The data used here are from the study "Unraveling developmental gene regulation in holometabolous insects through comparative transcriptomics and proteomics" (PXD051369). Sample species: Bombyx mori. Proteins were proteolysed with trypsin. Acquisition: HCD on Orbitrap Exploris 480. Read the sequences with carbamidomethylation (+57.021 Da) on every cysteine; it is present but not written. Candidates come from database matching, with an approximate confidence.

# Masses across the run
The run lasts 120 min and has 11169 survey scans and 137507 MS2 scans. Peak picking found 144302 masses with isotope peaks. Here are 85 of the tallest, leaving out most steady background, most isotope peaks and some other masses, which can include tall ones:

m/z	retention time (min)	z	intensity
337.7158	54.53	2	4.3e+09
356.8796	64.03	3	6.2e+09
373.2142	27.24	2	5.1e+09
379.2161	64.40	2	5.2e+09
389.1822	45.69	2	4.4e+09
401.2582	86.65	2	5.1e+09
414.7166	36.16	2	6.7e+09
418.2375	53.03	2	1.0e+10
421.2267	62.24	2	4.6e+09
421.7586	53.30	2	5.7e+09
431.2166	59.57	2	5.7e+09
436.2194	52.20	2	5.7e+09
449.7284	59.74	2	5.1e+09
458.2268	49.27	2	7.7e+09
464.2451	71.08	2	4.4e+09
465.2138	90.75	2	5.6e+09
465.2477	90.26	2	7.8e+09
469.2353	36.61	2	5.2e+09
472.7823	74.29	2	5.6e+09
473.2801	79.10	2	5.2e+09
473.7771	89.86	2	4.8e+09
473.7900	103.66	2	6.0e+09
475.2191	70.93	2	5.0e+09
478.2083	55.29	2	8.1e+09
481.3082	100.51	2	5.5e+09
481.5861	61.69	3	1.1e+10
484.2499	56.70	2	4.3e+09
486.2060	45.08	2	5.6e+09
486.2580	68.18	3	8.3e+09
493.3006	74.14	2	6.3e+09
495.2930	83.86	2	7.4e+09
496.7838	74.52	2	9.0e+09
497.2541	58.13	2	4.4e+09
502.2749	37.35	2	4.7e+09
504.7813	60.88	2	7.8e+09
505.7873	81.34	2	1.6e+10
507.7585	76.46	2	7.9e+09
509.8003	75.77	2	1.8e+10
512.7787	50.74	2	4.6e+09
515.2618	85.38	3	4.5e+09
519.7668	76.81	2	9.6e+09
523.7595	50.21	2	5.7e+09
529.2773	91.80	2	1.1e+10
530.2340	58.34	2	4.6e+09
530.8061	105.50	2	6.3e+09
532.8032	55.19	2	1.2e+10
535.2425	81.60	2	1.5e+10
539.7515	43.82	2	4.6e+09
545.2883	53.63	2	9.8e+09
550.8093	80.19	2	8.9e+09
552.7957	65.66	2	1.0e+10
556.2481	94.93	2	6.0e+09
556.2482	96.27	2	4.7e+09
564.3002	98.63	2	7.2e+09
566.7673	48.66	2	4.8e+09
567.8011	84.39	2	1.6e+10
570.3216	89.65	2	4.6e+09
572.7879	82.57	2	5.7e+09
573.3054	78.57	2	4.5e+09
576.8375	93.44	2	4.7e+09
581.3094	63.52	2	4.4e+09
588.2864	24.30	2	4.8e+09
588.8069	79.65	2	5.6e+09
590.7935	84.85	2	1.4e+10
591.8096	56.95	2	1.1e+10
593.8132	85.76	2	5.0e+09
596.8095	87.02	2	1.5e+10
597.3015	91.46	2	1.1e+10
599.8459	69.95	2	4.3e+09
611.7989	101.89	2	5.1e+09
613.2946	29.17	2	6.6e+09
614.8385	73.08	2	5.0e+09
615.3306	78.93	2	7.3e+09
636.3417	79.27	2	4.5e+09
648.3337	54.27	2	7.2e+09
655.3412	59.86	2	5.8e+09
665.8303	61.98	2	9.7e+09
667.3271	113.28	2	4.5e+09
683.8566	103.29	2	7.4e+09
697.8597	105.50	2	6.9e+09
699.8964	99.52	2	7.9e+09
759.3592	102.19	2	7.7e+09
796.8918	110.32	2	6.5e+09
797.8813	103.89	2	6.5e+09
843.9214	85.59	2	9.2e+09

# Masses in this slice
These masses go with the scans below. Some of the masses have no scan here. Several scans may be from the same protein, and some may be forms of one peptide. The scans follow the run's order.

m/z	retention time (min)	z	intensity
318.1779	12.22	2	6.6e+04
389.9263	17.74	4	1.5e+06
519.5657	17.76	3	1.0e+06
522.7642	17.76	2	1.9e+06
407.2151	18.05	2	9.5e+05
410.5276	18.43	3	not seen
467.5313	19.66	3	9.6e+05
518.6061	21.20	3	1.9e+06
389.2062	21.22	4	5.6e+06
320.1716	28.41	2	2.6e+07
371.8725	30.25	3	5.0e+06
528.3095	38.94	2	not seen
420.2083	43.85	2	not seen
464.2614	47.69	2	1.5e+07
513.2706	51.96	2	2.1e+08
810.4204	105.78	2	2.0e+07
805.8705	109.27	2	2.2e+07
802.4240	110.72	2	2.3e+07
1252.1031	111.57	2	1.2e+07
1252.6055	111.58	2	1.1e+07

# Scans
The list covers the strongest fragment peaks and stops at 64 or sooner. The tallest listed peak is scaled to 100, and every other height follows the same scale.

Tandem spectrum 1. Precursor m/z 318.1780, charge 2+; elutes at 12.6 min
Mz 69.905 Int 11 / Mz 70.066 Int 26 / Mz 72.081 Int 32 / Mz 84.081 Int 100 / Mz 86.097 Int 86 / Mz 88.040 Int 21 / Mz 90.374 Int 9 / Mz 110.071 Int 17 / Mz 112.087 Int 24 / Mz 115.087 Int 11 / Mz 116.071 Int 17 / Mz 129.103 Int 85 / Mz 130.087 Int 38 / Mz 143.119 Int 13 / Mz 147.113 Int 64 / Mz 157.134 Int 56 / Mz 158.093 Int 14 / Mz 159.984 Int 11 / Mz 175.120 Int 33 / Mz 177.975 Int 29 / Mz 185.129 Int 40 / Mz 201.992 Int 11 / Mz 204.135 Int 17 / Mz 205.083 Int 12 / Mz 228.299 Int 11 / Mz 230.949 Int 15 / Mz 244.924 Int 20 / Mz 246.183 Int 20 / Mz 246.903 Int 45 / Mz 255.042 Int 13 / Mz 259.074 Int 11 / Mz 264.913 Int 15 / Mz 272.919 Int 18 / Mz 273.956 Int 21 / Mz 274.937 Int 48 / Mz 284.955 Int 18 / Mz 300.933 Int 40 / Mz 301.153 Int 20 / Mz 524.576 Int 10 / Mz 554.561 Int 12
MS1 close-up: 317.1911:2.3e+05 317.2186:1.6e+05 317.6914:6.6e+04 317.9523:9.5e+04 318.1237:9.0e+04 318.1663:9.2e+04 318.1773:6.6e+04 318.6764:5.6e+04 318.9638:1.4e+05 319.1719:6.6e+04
Candidate: unidentified

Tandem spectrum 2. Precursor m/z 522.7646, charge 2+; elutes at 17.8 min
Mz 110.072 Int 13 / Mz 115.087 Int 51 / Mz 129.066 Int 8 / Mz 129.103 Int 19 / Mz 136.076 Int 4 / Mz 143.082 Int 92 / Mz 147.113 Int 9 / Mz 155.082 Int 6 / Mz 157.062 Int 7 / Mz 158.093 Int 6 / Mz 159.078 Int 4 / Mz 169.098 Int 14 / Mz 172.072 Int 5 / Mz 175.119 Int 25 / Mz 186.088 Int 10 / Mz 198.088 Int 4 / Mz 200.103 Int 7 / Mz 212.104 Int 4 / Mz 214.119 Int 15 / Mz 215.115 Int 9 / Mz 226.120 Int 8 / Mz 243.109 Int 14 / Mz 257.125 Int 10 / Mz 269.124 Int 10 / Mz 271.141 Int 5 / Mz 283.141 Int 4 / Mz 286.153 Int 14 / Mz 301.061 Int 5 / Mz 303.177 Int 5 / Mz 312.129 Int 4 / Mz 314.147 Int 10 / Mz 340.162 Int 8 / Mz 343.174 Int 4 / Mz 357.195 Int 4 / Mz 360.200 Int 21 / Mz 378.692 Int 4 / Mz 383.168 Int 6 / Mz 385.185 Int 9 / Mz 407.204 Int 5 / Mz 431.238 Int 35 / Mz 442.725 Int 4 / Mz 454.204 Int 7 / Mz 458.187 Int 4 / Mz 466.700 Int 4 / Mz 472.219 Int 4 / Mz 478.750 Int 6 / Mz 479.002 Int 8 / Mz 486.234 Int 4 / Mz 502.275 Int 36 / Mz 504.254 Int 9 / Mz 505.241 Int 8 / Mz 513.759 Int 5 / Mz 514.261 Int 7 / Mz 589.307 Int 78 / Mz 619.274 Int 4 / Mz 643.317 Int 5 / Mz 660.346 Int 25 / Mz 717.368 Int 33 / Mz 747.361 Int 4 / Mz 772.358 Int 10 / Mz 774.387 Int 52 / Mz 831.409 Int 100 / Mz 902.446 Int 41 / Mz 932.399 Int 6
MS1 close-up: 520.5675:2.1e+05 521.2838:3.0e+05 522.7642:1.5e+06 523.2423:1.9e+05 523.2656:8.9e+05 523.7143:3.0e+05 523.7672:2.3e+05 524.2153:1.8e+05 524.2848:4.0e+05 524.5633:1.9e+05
Candidate: AAAGGGASAAGGAR
How sure: 99%
Protein: DZF domain-containing protein (A0A8R2HN63)
What each peak is: 831.41 [y_11], 143.08 [b_2], 589.31 [y_7], 774.39 [y_10], 115.09 [a_2], 902.45 [y_12], 502.28 [y_6], 431.24 [y_5], 717.37 [y_9], 660.35 [y_8], 175.12 [y_1], 360.20 [y_4], 214.12 [b_3], 286.15 [y_3-NH3], 243.11 [int. AGGG], 186.09 [int. AGG], 257.13 [int. AAGG], 385.19 [b_6], 129.07 [int. AG], 200.10 [int. AAG], 158.09 [y_1-NH3], 303.18 [y_3], 172.07 [int. GGG], 271.14 [b_4], 513.76 [prec-H2O++], 407.20 [y_11-H2O++], 643.32 [y_8-NH3], 378.69 [y_10-H2O++], 343.17 [y_4-NH3], 159.08 [int. AS], 442.73 [y_12-H2O++]

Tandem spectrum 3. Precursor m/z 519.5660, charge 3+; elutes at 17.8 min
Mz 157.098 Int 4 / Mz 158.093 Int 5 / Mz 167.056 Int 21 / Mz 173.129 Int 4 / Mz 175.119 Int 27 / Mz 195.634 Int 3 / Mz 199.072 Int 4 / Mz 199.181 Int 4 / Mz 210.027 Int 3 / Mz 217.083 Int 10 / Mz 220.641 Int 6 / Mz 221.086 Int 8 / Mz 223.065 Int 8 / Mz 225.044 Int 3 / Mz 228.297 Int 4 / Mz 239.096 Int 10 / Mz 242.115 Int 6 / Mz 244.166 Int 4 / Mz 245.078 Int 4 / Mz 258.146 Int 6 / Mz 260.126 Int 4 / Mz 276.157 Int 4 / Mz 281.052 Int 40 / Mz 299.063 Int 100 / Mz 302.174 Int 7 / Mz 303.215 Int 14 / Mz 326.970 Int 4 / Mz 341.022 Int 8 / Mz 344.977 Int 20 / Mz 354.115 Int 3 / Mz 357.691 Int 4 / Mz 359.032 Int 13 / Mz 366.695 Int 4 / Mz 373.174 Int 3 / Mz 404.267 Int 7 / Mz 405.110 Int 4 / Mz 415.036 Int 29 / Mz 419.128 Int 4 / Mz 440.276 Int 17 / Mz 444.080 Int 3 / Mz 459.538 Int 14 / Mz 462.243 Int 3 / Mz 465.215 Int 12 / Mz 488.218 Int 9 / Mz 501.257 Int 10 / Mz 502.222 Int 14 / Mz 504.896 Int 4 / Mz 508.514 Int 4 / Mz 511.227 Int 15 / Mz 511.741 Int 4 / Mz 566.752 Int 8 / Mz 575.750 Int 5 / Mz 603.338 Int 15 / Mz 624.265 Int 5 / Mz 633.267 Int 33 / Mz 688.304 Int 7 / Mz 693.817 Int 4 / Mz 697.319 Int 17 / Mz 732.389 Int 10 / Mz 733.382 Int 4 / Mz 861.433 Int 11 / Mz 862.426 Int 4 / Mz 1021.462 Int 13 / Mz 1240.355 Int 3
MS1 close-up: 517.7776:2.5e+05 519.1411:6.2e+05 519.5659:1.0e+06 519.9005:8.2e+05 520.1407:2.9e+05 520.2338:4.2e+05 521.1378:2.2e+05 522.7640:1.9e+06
Candidate: YKDECEEYHKR
How sure: 99%
Protein: Tropomyosin-1 (100101174, A0A8R2M529)
What each peak is: 633.27 [y_9++], 175.12 [y_1], 697.32 [y_10++], 440.28 [y_3], 511.23 [y_7++], 603.34 [y_4], 502.22 [y_7-H2O++], 303.22 [y_2], 1021.46 [y_7], 465.22 [y_10+++], 861.43 [y_6], 732.39 [y_5], 566.75 [y_8-H2O++], 302.17 [y_4++], 688.30 [y_10-H2O++], 220.64 [y_3++], 624.27 [y_9-H2O++], 158.09 [y_1-NH3], 575.75 [y_8++], 405.11 [int. DEC], 366.70 [y_5++], 419.13 [int. ECE], 357.69 [y_5-H2O++], 373.17 [int. KDE]

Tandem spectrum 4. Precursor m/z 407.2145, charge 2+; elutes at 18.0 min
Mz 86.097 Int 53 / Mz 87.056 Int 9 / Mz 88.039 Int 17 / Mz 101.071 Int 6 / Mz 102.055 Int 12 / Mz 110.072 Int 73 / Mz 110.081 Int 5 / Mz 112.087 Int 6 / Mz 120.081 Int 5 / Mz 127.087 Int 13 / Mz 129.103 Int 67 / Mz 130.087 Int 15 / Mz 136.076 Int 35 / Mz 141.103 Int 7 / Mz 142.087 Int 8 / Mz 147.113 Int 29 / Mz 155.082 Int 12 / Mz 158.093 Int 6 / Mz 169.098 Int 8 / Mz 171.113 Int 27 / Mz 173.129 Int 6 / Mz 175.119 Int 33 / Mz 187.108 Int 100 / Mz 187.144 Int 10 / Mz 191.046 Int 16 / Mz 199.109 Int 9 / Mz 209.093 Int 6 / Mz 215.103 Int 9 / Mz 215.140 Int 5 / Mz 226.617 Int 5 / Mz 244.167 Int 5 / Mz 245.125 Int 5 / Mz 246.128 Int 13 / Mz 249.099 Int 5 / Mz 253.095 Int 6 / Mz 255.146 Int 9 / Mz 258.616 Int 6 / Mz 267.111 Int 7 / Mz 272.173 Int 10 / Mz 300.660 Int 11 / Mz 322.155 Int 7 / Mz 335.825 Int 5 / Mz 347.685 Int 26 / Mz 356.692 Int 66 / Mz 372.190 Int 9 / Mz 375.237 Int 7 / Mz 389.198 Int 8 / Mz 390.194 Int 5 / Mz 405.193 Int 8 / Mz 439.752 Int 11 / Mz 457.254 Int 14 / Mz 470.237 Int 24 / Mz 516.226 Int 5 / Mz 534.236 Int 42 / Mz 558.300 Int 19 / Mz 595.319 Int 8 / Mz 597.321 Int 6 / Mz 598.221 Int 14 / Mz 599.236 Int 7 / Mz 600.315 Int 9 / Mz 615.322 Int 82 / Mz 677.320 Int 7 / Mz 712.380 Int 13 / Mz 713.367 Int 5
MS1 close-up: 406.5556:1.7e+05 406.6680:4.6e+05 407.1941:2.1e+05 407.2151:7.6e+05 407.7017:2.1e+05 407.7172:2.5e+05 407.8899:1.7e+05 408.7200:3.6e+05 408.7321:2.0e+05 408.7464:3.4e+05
Candidate: TPGTGQPR
How sure: 99%
Protein: DZF domain-containing protein (A0A8R2HN63)
What each peak is: 615.32 [y_6], 356.69 [y_7++], 175.12 [y_1], 171.11 [a_2], 347.69 [y_7-H2O++], 558.30 [y_5], 457.25 [y_4], 712.38 [y_7], 272.17 [y_2], 199.11 [b_2], 255.15 [y_2-NH3], 112.09 [imm R-NH3], 101.07 [imm Q], 158.09 [y_1-NH3]

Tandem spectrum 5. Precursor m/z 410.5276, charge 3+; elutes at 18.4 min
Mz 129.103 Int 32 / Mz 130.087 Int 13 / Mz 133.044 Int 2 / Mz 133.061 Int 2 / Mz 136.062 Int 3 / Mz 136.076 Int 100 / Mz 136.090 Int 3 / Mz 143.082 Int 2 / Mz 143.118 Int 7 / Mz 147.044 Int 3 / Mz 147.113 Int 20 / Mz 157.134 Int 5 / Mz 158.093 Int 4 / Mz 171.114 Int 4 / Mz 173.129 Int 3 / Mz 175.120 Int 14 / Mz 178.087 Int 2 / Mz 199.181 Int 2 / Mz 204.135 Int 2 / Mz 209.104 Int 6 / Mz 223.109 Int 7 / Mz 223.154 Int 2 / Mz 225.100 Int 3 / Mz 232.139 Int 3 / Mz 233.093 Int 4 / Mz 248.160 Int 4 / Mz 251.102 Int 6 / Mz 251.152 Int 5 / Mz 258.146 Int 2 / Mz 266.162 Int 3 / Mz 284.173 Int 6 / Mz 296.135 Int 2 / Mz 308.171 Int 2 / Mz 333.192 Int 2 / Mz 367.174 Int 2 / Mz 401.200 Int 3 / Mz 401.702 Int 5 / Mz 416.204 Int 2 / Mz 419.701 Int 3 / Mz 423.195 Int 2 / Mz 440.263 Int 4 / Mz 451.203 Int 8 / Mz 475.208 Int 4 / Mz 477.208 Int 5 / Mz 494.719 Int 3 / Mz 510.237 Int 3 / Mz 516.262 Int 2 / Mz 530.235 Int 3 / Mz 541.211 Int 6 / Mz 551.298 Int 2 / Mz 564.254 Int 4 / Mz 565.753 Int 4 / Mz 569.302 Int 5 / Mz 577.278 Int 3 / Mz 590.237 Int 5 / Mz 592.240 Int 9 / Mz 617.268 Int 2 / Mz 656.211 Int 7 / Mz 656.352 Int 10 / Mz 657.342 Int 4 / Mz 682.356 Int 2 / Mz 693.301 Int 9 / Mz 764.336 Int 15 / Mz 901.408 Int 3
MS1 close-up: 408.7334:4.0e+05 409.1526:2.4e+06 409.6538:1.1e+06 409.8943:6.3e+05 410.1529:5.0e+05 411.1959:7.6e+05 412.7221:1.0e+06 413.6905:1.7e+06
Candidate: unassigned

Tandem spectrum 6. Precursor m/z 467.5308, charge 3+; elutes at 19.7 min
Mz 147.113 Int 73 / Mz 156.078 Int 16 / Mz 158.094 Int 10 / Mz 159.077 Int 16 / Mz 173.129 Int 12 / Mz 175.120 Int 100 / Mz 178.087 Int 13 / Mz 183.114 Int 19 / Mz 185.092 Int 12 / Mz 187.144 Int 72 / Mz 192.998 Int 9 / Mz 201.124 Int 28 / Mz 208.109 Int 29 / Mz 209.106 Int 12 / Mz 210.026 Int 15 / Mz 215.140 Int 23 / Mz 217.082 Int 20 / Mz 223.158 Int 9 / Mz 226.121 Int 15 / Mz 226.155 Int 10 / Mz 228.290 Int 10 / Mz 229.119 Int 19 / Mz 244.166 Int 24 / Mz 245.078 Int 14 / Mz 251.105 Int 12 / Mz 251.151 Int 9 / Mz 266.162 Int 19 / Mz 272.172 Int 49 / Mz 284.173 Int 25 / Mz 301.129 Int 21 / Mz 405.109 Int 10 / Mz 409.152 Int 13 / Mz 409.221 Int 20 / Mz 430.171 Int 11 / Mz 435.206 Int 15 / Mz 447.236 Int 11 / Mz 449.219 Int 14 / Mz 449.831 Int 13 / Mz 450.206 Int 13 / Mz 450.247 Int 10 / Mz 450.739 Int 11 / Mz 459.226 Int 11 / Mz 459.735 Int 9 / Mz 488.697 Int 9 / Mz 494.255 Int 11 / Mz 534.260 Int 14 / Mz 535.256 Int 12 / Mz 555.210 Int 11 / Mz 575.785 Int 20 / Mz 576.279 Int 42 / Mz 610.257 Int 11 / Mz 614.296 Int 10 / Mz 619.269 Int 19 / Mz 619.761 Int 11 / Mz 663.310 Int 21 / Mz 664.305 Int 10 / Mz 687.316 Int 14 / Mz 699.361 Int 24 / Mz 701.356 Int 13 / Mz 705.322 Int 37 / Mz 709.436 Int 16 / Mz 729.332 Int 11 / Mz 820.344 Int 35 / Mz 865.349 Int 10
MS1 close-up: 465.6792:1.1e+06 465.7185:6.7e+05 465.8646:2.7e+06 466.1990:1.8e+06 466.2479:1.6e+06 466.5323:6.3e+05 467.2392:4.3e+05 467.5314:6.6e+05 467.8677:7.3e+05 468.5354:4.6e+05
Relative to scan 3, this peptide measures about 156.11 Da lighter. Moved by the same mass: that scan's y_2 to 147.11 (y_1 here), y_3 to 284.17 (y_2 here), y_4 to 447.24 (y_3 here), y_5 to 576.28 (y_4 here), y_6 to 705.32 (y_5 here).
Candidate: YKDECEEYHK
How sure: 99%
Protein: Tropomyosin-1 (100101174, A0A8R2M529)
What each peak is: 147.11 [y_1], 576.28 [y_4], 705.32 [y_5], 284.17 [y_2], 266.16 [y_2-H2O], 619.27 [y_9++], 687.32 [y_5-H2O], 430.17 [int. EYH], 555.21 [y_8++], 610.26 [y_9-H2O++], 447.24 [y_3], 405.11 [int. DEC], 865.35 [y_6], 488.70 [y_7-H2O++]

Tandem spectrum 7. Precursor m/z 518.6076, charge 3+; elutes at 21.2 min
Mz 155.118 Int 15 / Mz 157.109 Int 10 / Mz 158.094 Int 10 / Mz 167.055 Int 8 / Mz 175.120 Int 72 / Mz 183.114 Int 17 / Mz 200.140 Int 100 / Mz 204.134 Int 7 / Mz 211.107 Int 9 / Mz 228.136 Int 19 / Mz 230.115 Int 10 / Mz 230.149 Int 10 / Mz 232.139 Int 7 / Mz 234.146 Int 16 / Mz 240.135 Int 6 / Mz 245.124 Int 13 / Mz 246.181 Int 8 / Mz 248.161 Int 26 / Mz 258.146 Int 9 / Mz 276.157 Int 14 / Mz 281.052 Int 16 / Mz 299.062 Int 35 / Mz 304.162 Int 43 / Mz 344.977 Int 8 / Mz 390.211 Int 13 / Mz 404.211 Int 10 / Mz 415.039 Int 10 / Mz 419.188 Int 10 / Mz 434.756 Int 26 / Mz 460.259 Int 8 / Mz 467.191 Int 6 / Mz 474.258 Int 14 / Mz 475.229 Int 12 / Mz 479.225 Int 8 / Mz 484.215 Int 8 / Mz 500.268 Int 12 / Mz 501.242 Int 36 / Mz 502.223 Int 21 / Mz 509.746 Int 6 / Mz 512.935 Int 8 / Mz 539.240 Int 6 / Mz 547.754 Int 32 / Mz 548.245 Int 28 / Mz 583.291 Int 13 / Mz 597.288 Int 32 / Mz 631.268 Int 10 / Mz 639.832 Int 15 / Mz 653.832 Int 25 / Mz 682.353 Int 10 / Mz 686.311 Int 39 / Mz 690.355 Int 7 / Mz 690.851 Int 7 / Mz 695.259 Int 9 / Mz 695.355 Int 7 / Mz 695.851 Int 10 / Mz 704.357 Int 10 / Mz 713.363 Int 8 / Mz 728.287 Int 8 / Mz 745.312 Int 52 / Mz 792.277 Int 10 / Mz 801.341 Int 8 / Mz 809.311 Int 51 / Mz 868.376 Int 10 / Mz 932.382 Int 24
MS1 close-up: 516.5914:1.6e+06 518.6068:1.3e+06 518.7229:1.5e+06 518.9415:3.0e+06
Candidate: RPETSDDRHVLTK
How sure: 99%
Protein: DZF domain-containing protein (A0A8R2HN63)
What each peak is: 686.31 [b_6], 597.29 [b_10++], 547.75 [b_9++], 248.16 [y_2], 434.76 [y_7++], 653.83 [b_11++], 695.85 [b_12-H2O++ iso1], 230.15 [y_2-H2O], 704.36 [b_12++], 479.23 [b_8++], 801.34 [b_7], 512.94 [prec-NH3+++], 690.85 [y_12-NH3++], 690.36 [y_12-H2O++], 695.36 [b_12-H2O++], 539.24 [b_9-NH3++]

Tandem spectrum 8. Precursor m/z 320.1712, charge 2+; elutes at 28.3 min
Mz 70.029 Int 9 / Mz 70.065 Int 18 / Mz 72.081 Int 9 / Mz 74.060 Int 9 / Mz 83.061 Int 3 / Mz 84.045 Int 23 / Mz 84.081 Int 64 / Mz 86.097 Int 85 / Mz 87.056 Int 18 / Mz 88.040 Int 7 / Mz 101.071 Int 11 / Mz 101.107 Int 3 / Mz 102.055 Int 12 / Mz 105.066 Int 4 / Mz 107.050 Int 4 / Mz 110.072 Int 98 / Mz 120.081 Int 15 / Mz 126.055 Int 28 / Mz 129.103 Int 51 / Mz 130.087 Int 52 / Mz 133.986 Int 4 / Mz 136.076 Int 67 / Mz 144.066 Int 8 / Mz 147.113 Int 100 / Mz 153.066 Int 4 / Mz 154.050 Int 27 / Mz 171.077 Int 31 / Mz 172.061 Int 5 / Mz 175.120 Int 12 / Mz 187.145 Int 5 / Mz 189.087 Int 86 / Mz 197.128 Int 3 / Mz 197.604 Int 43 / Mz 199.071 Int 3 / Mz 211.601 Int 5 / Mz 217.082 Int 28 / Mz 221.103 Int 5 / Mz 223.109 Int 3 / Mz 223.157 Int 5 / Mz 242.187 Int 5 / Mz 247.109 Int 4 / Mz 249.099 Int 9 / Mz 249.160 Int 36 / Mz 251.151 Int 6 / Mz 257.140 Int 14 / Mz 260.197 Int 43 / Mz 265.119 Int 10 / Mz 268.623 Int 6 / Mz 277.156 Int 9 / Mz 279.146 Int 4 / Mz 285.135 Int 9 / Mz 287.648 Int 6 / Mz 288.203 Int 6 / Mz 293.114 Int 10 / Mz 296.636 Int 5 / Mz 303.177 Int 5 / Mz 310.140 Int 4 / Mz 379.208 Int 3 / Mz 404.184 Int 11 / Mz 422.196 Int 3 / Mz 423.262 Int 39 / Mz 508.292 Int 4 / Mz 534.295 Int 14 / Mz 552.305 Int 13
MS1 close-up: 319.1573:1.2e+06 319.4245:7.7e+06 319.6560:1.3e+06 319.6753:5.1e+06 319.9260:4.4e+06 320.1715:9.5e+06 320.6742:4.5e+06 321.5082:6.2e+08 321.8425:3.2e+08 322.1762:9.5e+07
Candidate: not identified

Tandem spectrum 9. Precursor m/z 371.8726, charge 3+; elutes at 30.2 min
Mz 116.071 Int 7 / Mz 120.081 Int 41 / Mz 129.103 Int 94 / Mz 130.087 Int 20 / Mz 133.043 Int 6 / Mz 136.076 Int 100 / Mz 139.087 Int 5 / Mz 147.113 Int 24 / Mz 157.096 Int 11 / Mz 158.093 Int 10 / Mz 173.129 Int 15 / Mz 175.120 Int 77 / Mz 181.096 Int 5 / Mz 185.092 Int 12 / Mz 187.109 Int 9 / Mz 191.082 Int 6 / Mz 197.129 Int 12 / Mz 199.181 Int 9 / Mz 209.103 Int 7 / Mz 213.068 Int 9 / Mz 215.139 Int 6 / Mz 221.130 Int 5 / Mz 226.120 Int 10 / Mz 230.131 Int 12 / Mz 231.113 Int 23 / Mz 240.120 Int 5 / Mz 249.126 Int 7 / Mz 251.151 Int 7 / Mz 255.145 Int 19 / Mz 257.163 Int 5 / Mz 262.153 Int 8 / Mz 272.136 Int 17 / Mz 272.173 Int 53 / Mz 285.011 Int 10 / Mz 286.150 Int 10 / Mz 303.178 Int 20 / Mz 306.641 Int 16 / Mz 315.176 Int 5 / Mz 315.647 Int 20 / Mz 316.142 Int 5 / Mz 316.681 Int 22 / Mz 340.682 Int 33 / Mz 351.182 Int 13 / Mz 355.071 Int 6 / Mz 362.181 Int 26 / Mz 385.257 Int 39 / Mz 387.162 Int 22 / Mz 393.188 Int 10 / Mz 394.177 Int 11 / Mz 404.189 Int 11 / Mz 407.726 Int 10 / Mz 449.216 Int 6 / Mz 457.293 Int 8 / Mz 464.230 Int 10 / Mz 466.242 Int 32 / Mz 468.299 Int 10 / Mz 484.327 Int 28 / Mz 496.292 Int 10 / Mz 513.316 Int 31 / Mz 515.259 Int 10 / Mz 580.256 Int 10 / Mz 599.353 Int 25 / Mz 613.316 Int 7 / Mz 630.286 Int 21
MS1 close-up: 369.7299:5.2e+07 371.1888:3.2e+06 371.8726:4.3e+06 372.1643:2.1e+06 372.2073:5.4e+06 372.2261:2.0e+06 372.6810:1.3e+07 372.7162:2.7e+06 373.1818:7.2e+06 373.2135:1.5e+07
Candidate: RDDKDVLPR
How sure: 99%
Protein: DZF domain-containing protein (A0A8R2HN63)
What each peak is: 175.12 [y_1], 272.17 [y_2], 385.26 [y_3], 484.33 [y_4], 599.35 [y_5], 387.16 [b_3], 630.29 [b_5], 315.65 [b_5++], 255.15 [y_2-NH3], 272.14 [b_2], 306.64 [b_5-H2O++], 515.26 [b_4], 158.09 [y_1-NH3], 249.13 [b_4-H2O++]

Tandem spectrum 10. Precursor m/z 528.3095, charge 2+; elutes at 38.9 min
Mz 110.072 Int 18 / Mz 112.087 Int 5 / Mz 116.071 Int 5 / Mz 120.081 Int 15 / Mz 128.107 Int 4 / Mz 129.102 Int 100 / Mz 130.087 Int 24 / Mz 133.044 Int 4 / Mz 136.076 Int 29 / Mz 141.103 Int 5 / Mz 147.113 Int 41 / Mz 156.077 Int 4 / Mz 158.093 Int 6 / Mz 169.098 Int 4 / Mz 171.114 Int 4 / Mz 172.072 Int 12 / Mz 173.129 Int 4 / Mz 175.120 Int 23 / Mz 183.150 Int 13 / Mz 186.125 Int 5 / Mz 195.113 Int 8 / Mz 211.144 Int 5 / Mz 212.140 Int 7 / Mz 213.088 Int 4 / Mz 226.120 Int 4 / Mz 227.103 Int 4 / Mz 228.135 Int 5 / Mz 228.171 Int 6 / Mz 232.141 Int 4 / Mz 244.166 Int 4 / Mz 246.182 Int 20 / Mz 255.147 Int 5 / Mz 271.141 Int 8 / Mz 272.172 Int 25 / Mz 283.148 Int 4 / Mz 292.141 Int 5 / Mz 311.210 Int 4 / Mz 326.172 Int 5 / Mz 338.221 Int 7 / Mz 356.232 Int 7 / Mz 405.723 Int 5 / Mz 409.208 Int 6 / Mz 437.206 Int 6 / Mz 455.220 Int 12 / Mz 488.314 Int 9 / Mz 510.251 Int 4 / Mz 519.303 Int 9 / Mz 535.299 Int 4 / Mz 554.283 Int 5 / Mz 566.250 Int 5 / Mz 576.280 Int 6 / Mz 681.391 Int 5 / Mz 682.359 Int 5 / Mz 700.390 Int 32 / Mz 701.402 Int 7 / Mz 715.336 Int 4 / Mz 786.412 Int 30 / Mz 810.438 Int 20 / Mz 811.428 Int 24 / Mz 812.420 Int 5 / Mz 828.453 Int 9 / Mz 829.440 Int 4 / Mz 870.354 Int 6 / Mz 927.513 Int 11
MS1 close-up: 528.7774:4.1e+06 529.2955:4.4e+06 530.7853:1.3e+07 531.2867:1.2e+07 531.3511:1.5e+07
Candidate: KVQPDLEVK
How sure: 99%
Protein: DZF domain-containing protein (A0A8R2HN63)
What each peak is: 129.10 [y_1-H2O], 147.11 [y_1], 700.39 [y_6], 811.43 [y_7-NH3], 130.09 [y_1-NH3], 246.18 [y_2], 810.44 [b_7], 927.51 [y_8], 519.30 [prec-H2O++], 488.31 [y_4], 828.45 [y_7], 356.23 [b_3], 338.22 [b_3-H2O], 228.17 [b_2], 211.14 [b_2-NH3], 554.28 [int. PDLEV], 405.72 [b_7++], 326.17 [int. PDL], 681.39 [b_6]

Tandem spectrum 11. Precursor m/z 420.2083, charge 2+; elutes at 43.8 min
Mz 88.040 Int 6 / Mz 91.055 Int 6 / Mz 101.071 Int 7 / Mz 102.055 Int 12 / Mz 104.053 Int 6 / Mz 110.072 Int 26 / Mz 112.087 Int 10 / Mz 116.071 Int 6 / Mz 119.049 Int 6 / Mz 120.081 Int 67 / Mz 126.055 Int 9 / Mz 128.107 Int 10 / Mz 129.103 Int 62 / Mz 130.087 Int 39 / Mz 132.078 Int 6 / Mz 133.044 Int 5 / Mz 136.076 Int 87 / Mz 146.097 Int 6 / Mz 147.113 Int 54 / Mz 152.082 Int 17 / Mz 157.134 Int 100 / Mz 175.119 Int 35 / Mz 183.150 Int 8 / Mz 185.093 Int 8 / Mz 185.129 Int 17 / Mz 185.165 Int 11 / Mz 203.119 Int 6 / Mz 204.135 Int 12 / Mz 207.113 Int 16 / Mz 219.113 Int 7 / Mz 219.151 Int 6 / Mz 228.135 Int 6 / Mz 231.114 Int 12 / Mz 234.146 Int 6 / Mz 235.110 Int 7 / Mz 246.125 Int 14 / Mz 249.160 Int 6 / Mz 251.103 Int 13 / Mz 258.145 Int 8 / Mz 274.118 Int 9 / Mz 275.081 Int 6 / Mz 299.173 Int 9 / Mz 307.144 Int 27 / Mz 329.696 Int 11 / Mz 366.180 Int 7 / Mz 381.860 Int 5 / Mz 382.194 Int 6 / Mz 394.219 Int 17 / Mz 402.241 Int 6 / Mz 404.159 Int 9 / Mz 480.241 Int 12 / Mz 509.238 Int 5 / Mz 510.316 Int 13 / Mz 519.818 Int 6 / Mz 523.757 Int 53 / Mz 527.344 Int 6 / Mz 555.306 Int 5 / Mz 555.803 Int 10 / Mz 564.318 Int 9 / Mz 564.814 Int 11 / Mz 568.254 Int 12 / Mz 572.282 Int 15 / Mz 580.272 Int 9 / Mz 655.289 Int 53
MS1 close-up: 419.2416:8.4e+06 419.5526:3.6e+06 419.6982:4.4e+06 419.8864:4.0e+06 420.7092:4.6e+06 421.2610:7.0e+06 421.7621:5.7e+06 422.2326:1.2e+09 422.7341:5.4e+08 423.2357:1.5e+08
Candidate: ALSFNCK
How sure: 35%
Protein: DZF domain-containing protein (A0A8R2HN63), if the peptide is right
What each peak is: 157.13 [a_2], 120.08 [imm F], 129.10 [y_1-H2O], 147.11 [y_1], 655.29 [y_5], 130.09 [y_1-NH3], 307.14 [y_2], 185.13 [b_2], 568.25 [y_4], 404.16 [y_3-NH3], 133.04 [imm C(cam)]

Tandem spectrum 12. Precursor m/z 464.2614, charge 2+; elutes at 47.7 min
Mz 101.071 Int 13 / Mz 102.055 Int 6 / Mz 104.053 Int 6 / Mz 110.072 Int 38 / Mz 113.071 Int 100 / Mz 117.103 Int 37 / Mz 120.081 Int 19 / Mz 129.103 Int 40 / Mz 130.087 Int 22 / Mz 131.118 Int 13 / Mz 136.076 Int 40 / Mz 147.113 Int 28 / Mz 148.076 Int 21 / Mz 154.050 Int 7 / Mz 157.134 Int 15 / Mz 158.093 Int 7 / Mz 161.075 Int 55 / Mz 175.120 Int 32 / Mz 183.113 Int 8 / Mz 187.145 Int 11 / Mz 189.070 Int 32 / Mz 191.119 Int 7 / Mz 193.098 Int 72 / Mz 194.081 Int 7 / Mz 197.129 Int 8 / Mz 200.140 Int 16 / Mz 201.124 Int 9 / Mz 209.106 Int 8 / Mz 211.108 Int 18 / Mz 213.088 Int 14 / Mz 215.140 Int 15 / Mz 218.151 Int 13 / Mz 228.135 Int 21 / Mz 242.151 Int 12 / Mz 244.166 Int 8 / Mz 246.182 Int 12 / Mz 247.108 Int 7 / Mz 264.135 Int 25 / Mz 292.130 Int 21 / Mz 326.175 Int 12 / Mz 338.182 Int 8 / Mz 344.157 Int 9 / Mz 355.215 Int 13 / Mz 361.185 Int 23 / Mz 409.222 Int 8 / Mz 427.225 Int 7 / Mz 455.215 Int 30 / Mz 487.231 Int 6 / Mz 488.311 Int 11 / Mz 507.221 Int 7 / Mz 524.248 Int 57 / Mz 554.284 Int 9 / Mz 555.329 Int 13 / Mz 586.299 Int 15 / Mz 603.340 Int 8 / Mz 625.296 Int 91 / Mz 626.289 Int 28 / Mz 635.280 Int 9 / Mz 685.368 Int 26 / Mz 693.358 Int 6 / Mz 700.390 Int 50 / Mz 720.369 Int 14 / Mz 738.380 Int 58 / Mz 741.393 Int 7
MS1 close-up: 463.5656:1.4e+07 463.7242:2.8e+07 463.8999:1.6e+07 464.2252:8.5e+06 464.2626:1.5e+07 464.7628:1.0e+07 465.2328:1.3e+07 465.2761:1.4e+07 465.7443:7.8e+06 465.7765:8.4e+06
Compared with scan 10, this peptide measures about 128.10 Da lighter. The peaks in common include that scan's y_1, y_2, y_4 and y_6. Moved by the same mass: scan 10's b_3 to 228.14 (b_2 here).
Candidate: VQPDLEVK
How sure: 90%
Protein: DZF domain-containing protein (A0A8R2HN63)
What each peak is: 700.39 [y_6], 129.10 [y_1-H2O], 147.11 [y_1], 130.09 [y_1-NH3], 228.14 [b_2], 211.11 [b_2-NH3], 200.14 [a_2], 101.07 [imm Q], 246.18 [y_2], 488.31 [y_4], 603.34 [y_5], 102.06 [imm E]

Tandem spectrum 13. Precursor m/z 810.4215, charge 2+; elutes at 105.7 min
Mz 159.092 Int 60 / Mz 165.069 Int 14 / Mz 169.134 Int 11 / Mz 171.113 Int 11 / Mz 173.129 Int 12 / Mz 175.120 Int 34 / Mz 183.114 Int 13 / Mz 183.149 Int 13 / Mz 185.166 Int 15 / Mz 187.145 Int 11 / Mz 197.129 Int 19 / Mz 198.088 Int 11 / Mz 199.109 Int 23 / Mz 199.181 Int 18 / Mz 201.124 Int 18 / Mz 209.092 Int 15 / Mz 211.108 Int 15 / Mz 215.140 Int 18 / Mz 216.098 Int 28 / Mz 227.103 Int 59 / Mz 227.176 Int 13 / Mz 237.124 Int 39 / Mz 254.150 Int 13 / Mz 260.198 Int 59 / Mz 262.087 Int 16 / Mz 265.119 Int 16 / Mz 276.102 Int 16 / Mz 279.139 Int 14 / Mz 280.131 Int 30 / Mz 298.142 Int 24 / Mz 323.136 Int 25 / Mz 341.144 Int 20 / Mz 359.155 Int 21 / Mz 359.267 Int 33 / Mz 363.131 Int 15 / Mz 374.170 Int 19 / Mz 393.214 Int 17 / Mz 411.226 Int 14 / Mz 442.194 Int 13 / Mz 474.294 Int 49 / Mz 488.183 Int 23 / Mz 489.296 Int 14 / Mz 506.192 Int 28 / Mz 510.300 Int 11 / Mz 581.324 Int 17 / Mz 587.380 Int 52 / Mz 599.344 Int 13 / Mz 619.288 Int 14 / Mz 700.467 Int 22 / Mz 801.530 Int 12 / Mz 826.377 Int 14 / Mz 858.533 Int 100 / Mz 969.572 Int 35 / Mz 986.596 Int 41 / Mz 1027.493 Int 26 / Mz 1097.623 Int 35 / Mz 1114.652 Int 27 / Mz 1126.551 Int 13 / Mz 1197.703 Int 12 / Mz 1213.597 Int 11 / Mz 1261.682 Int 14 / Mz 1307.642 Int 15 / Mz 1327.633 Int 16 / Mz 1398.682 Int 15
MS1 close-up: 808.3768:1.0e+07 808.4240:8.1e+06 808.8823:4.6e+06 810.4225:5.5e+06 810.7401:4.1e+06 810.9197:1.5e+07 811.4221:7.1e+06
Candidate: [Acetyl]-TTNM[Oxidation]QQGTILDVLK
How sure: 99%
Protein: Tropomyosin-1 (100101174, A0A8R2M529)
What each peak is: 858.53 [y_8], 227.10 [b_2-H2O], 260.20 [y_2], 587.38 [y_5], 474.29 [y_4], 986.60 [y_9], 969.57 [y_9-NH3], 1097.62 [y_10-NH3], 359.27 [y_3], 506.19 [b_4], 216.10 [int. TN], 1114.65 [y_10], 488.18 [b_4-H2O], 700.47 [y_6], 359.16 [b_3], 341.14 [b_3-H2O], 197.13 [int. TI-H2O], 199.18 [int. IL-CO], 215.14 [int. TI], 276.10 [int. M[Oxidation]Q], 262.09 [int. NM[Oxidation]], 1261.68 [y_11], 227.18 [int. IL], 442.19 [b_4-CH4SO], 198.09 [int. TN-H2O], 187.15 [int. TI-CO]

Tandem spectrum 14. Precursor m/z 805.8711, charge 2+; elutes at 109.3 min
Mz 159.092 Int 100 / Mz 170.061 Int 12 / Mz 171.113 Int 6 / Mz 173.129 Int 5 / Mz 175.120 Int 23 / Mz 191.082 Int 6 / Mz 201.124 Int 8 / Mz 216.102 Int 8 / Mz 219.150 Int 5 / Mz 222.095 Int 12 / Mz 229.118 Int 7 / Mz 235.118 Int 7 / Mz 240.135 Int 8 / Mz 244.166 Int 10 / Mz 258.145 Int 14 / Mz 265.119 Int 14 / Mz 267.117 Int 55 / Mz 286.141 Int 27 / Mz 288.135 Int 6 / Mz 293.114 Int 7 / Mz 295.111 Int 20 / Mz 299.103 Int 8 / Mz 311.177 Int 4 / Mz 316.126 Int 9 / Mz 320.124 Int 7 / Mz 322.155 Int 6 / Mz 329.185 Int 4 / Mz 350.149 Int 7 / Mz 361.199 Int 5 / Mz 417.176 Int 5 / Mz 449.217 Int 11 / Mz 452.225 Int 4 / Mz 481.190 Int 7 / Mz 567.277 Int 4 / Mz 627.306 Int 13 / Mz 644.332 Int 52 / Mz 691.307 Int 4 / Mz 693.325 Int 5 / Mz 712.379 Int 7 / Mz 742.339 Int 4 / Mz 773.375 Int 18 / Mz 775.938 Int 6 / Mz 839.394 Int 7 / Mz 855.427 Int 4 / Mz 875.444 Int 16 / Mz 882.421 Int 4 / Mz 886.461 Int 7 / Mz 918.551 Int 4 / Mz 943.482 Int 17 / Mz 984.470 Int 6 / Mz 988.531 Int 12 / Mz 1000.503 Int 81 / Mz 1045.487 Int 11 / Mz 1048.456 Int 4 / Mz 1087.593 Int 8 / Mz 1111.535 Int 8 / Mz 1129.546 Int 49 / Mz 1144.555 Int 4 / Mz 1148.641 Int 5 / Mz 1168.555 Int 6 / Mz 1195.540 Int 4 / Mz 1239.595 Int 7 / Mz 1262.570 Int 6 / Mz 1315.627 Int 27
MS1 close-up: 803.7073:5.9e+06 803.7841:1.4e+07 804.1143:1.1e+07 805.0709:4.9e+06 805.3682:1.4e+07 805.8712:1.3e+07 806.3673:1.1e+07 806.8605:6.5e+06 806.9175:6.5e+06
Candidate: MYWEGGIEPWWR as its M+1 isotope
How sure: 99%
Protein: DZF domain-containing protein (A0A8R2HN63)
What each peak is: 159.09 [imm W], 1000.50 [y_8], 267.12 [a_2], 644.33 [y_4], 1129.55 [y_9], 1315.63 [y_10], 175.12 [y_1], 295.11 [b_2], 773.38 [y_5], 943.48 [y_7], 627.31 [y_4-NH3], 1111.54 [y_9-H2O], 481.19 [b_3], 350.15 [int. YW], 886.46 [y_6], 322.16 [int. YW-CO], 171.11 [int. GI], 361.20 [y_2]

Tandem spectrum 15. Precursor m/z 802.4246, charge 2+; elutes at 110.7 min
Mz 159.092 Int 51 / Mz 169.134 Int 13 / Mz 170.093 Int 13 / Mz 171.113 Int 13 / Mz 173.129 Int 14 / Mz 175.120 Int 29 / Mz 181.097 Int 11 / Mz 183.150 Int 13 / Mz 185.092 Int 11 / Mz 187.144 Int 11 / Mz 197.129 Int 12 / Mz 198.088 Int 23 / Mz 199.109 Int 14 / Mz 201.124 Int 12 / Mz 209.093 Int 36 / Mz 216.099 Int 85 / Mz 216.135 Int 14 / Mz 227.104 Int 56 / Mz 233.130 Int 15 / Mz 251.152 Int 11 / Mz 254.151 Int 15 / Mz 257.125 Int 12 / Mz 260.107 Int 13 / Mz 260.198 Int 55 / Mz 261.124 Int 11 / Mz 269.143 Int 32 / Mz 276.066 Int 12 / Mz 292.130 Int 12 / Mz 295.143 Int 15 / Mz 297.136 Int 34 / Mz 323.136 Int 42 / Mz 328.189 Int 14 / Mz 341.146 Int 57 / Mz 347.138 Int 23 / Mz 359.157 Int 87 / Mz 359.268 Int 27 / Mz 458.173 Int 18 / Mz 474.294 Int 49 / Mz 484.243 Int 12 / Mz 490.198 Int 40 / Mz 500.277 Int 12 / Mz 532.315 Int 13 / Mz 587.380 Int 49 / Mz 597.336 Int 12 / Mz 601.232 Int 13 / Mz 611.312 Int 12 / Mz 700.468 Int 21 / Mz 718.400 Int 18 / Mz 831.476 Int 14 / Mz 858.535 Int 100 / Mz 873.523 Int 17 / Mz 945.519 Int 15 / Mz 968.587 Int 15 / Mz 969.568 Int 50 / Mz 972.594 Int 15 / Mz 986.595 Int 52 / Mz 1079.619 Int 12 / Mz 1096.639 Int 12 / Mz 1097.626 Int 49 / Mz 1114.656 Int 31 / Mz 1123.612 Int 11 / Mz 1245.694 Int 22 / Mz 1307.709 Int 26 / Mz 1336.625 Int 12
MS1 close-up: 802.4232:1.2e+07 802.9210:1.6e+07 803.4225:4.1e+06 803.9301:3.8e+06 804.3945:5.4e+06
Against scan 13, the neutral mass is about 15.99 Da lighter. The peaks in common include that scan's y_2, y_3, y_4, y_5, y_6, y_8, y_9 and y_10. Shifted by that mass: that scan's b_4 to 490.20, y_11 to 1245.69.
Candidate: [Acetyl]-TTNMQQGTILDVLK
How sure: 99%
Protein: Tropomyosin-1 (100101174, A0A8R2M529)
What each peak is: 858.54 [y_8], 359.16 [b_3], 216.10 [int. TN], 341.15 [b_3-H2O], 227.10 [b_2-H2O], 260.20 [y_2], 986.60 [y_9], 969.57 [y_9-NH3], 474.29 [y_4], 1097.63 [y_10-NH3], 587.38 [y_5], 490.20 [b_4], 1114.66 [y_10], 359.27 [y_3], 347.14 [int. TNM], 198.09 [int. TN-H2O], 1245.69 [y_11], 700.47 [y_6], 968.59 [y_9-H2O], 328.19 [int. LDV], 601.23 [b_5-NH3], 260.11 [int. MQ], 257.13 [int. QQ], 1096.64 [y_10-H2O]

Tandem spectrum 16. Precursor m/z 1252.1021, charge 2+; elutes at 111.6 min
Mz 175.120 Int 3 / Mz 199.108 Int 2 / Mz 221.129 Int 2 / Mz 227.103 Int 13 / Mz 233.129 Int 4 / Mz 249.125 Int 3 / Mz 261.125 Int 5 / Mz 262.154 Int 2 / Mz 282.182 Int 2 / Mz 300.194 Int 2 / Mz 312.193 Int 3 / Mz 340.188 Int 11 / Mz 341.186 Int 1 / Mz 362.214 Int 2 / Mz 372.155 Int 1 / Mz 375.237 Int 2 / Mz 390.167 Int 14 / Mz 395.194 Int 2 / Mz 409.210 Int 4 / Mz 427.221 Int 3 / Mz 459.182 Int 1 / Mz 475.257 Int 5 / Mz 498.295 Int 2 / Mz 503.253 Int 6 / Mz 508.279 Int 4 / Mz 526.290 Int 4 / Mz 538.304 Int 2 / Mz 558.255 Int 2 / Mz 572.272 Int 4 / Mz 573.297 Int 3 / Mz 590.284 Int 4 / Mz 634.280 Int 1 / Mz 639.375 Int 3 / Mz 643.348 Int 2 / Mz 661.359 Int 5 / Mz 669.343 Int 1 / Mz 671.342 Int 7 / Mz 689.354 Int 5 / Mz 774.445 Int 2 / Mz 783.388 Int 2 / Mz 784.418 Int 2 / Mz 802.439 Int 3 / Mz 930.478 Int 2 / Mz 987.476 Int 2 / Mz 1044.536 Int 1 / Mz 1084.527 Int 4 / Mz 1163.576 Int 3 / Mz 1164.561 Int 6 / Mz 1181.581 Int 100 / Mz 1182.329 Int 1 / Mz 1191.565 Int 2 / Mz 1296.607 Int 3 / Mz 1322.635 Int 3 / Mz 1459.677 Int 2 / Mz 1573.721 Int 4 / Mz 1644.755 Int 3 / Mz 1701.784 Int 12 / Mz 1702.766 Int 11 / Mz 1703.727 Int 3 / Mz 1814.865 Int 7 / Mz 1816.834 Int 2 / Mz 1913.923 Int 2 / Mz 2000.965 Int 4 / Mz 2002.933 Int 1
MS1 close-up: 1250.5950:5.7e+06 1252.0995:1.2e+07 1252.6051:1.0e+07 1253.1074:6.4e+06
Candidate: YPEISVIGANYDPPGFNMYLSR
How sure: 99%
Protein: Thioredoxin reductase-like selenoprotein T homolog CG3887 (A0A8R2AQ52)
What each peak is: 1181.58 [y_10], 390.17 [b_3], 227.10 [int. PE], 1701.78 [y_15], 340.19 [int. PEI], 1814.87 [y_16], 671.34 [b_6-H2O], 1164.56 [y_10-NH3], 503.25 [b_4], 261.13 [b_2], 689.35 [b_6], 475.26 [a_4], 661.36 [a_6], 590.28 [b_5], 1084.53 [y_9], 526.29 [int. PEISV], 572.27 [b_5-H2O], 1573.72 [y_13], 2000.97 [y_18], 233.13 [a_2], 427.22 [int. PEIS], 175.12 [y_1], 1296.61 [y_11], 1163.58 [y_10-H2O], 802.44 [b_7], 1322.64 [b_12], 639.38 [int. PEISVI], 1644.76 [y_14], 1459.68 [y_12], 262.15 [y_2], 987.48 [y_8], 774.45 [a_7], 783.39 [y_6], 282.18 [int. ISV-H2O], 199.11 [int. PE-CO], 538.30 [y_4], 1913.92 [y_17], 375.24 [y_3], 300.19 [int. ISV], 669.34 [y_5], 1044.54 [b_10], 372.16 [b_3-H2O]

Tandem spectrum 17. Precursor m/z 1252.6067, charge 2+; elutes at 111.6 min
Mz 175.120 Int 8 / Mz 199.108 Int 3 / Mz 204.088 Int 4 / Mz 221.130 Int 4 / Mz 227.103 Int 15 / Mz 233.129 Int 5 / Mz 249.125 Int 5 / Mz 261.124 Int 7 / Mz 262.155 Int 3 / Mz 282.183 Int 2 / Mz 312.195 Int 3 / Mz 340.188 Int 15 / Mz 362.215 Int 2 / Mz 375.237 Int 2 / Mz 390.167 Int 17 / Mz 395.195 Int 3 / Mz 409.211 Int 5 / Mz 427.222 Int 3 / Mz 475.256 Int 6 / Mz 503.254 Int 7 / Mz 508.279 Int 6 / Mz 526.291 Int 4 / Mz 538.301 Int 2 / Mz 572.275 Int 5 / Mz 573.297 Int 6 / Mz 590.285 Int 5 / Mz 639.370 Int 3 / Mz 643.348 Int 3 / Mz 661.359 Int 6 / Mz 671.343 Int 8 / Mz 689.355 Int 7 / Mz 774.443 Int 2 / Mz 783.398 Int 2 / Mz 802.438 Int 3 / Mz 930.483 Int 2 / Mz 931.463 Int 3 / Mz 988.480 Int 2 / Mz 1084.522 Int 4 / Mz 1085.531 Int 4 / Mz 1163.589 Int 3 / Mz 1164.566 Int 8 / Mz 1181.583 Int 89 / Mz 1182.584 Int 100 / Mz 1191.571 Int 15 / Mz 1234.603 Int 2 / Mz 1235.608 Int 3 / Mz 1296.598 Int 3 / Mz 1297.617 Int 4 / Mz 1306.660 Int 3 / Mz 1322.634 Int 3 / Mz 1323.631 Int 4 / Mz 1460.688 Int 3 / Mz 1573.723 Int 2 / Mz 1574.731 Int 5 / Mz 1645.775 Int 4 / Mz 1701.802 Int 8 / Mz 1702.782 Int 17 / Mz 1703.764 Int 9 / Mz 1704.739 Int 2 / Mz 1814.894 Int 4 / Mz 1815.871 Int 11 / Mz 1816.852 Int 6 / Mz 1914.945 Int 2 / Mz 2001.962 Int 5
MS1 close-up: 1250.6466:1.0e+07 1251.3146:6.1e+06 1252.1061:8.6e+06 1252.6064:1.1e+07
Candidate: YPEISVIGANYDPPGFNMYLSR as its M+1 isotope
How sure: 90%
Alternatives: YPEISVIGAN[Deamidated]YDPPGFNMYLSR, probability 10%
Either deamidation, or the instrument picked a heavier isotope.
Protein: Thioredoxin reductase-like selenoprotein T homolog CG3887 (A0A8R2AQ52)
What each peak is under the best match: 1182.58 [y_10 iso1], 1181.58 [y_10], 390.17 [b_3], 340.19 [int. PEI], 227.10 [int. PE], 671.34 [b_6-H2O], 1164.57 [y_10-NH3], 175.12 [y_1], 689.36 [b_6], 261.12 [b_2], 503.25 [b_4], 475.26 [a_4], 661.36 [a_6], 1816.85 [b_17-H2O], 572.28 [b_5-H2O], 233.13 [a_2], 590.29 [b_5], 1085.53 [y_9 iso1], 526.29 [int. PEISV], 1084.52 [y_9], 1323.63 [b_12 iso1], 1322.63 [b_12], 199.11 [int. PE-CO], 262.16 [y_2], 802.44 [b_7], 427.22 [int. PEIS], 639.37 [int. PEISVI], 538.30 [y_4], 774.44 [a_7], 375.24 [y_3]

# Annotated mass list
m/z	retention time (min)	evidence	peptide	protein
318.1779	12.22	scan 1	no label	-
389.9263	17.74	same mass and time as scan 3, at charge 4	YKDECEEYHKR	Tropomyosin-1 (A0A8R2M529)
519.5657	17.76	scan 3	YKDECEEYHKR	Tropomyosin-1 (A0A8R2M529)
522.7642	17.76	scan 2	AAAGGGASAAGGAR	DZF domain-containing protein (A0A8R2HN63)
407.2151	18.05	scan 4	TPGTGQPR	DZF domain-containing protein (A0A8R2HN63)
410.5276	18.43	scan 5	no label	-
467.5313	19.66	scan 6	YKDECEEYHK	Tropomyosin-1 (A0A8R2M529)
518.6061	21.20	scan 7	RPETSDDRHVLTK	DZF domain-containing protein (A0A8R2HN63)
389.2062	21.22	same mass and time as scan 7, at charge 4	RPETSDDRHVLTK	DZF domain-containing protein (A0A8R2HN63)
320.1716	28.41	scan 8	no label	-
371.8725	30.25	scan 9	RDDKDVLPR	DZF domain-containing protein (A0A8R2HN63)
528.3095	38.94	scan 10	KVQPDLEVK	DZF domain-containing protein (A0A8R2HN63)
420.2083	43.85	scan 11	ALSFNCK (only a guess)	DZF domain-containing protein (A0A8R2HN63), if the peptide is right
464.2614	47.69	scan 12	VQPDLEVK	DZF domain-containing protein (A0A8R2HN63)
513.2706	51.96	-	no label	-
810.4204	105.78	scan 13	[Acetyl]-TTNM[Oxidation]QQGTILDVLK	Tropomyosin-1 (A0A8R2M529)
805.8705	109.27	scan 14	MYWEGGIEPWWR as its M+1 isotope	DZF domain-containing protein (A0A8R2HN63)
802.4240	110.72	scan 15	[Acetyl]-TTNMQQGTILDVLK	Tropomyosin-1 (A0A8R2M529)
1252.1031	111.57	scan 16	YPEISVIGANYDPPGFNMYLSR	Thioredoxin reductase-like selenoprotein T homolog CG3887 (A0A8R2AQ52)
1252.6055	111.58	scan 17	YPEISVIGANYDPPGFNMYLSR as its M+1 isotope	Thioredoxin reductase-like selenoprotein T homolog CG3887 (A0A8R2AQ52)

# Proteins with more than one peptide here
- Scans 2, 4, 7, 9, 10, 12 and 14: 7 peptides of DZF domain-containing protein (A0A8R2HN63). These scans cover residues 228-235, 281-294, 465-473, 517-528, 546-558 and 746-754 of its 942 residues. Scan 11 may belong here too.
- Scans 3, 6, 13 and 15: 3 peptides of Tropomyosin-1 (100101174, A0A8R2M529). These scans cover residues 2-15 and 28-38 of its 545 residues.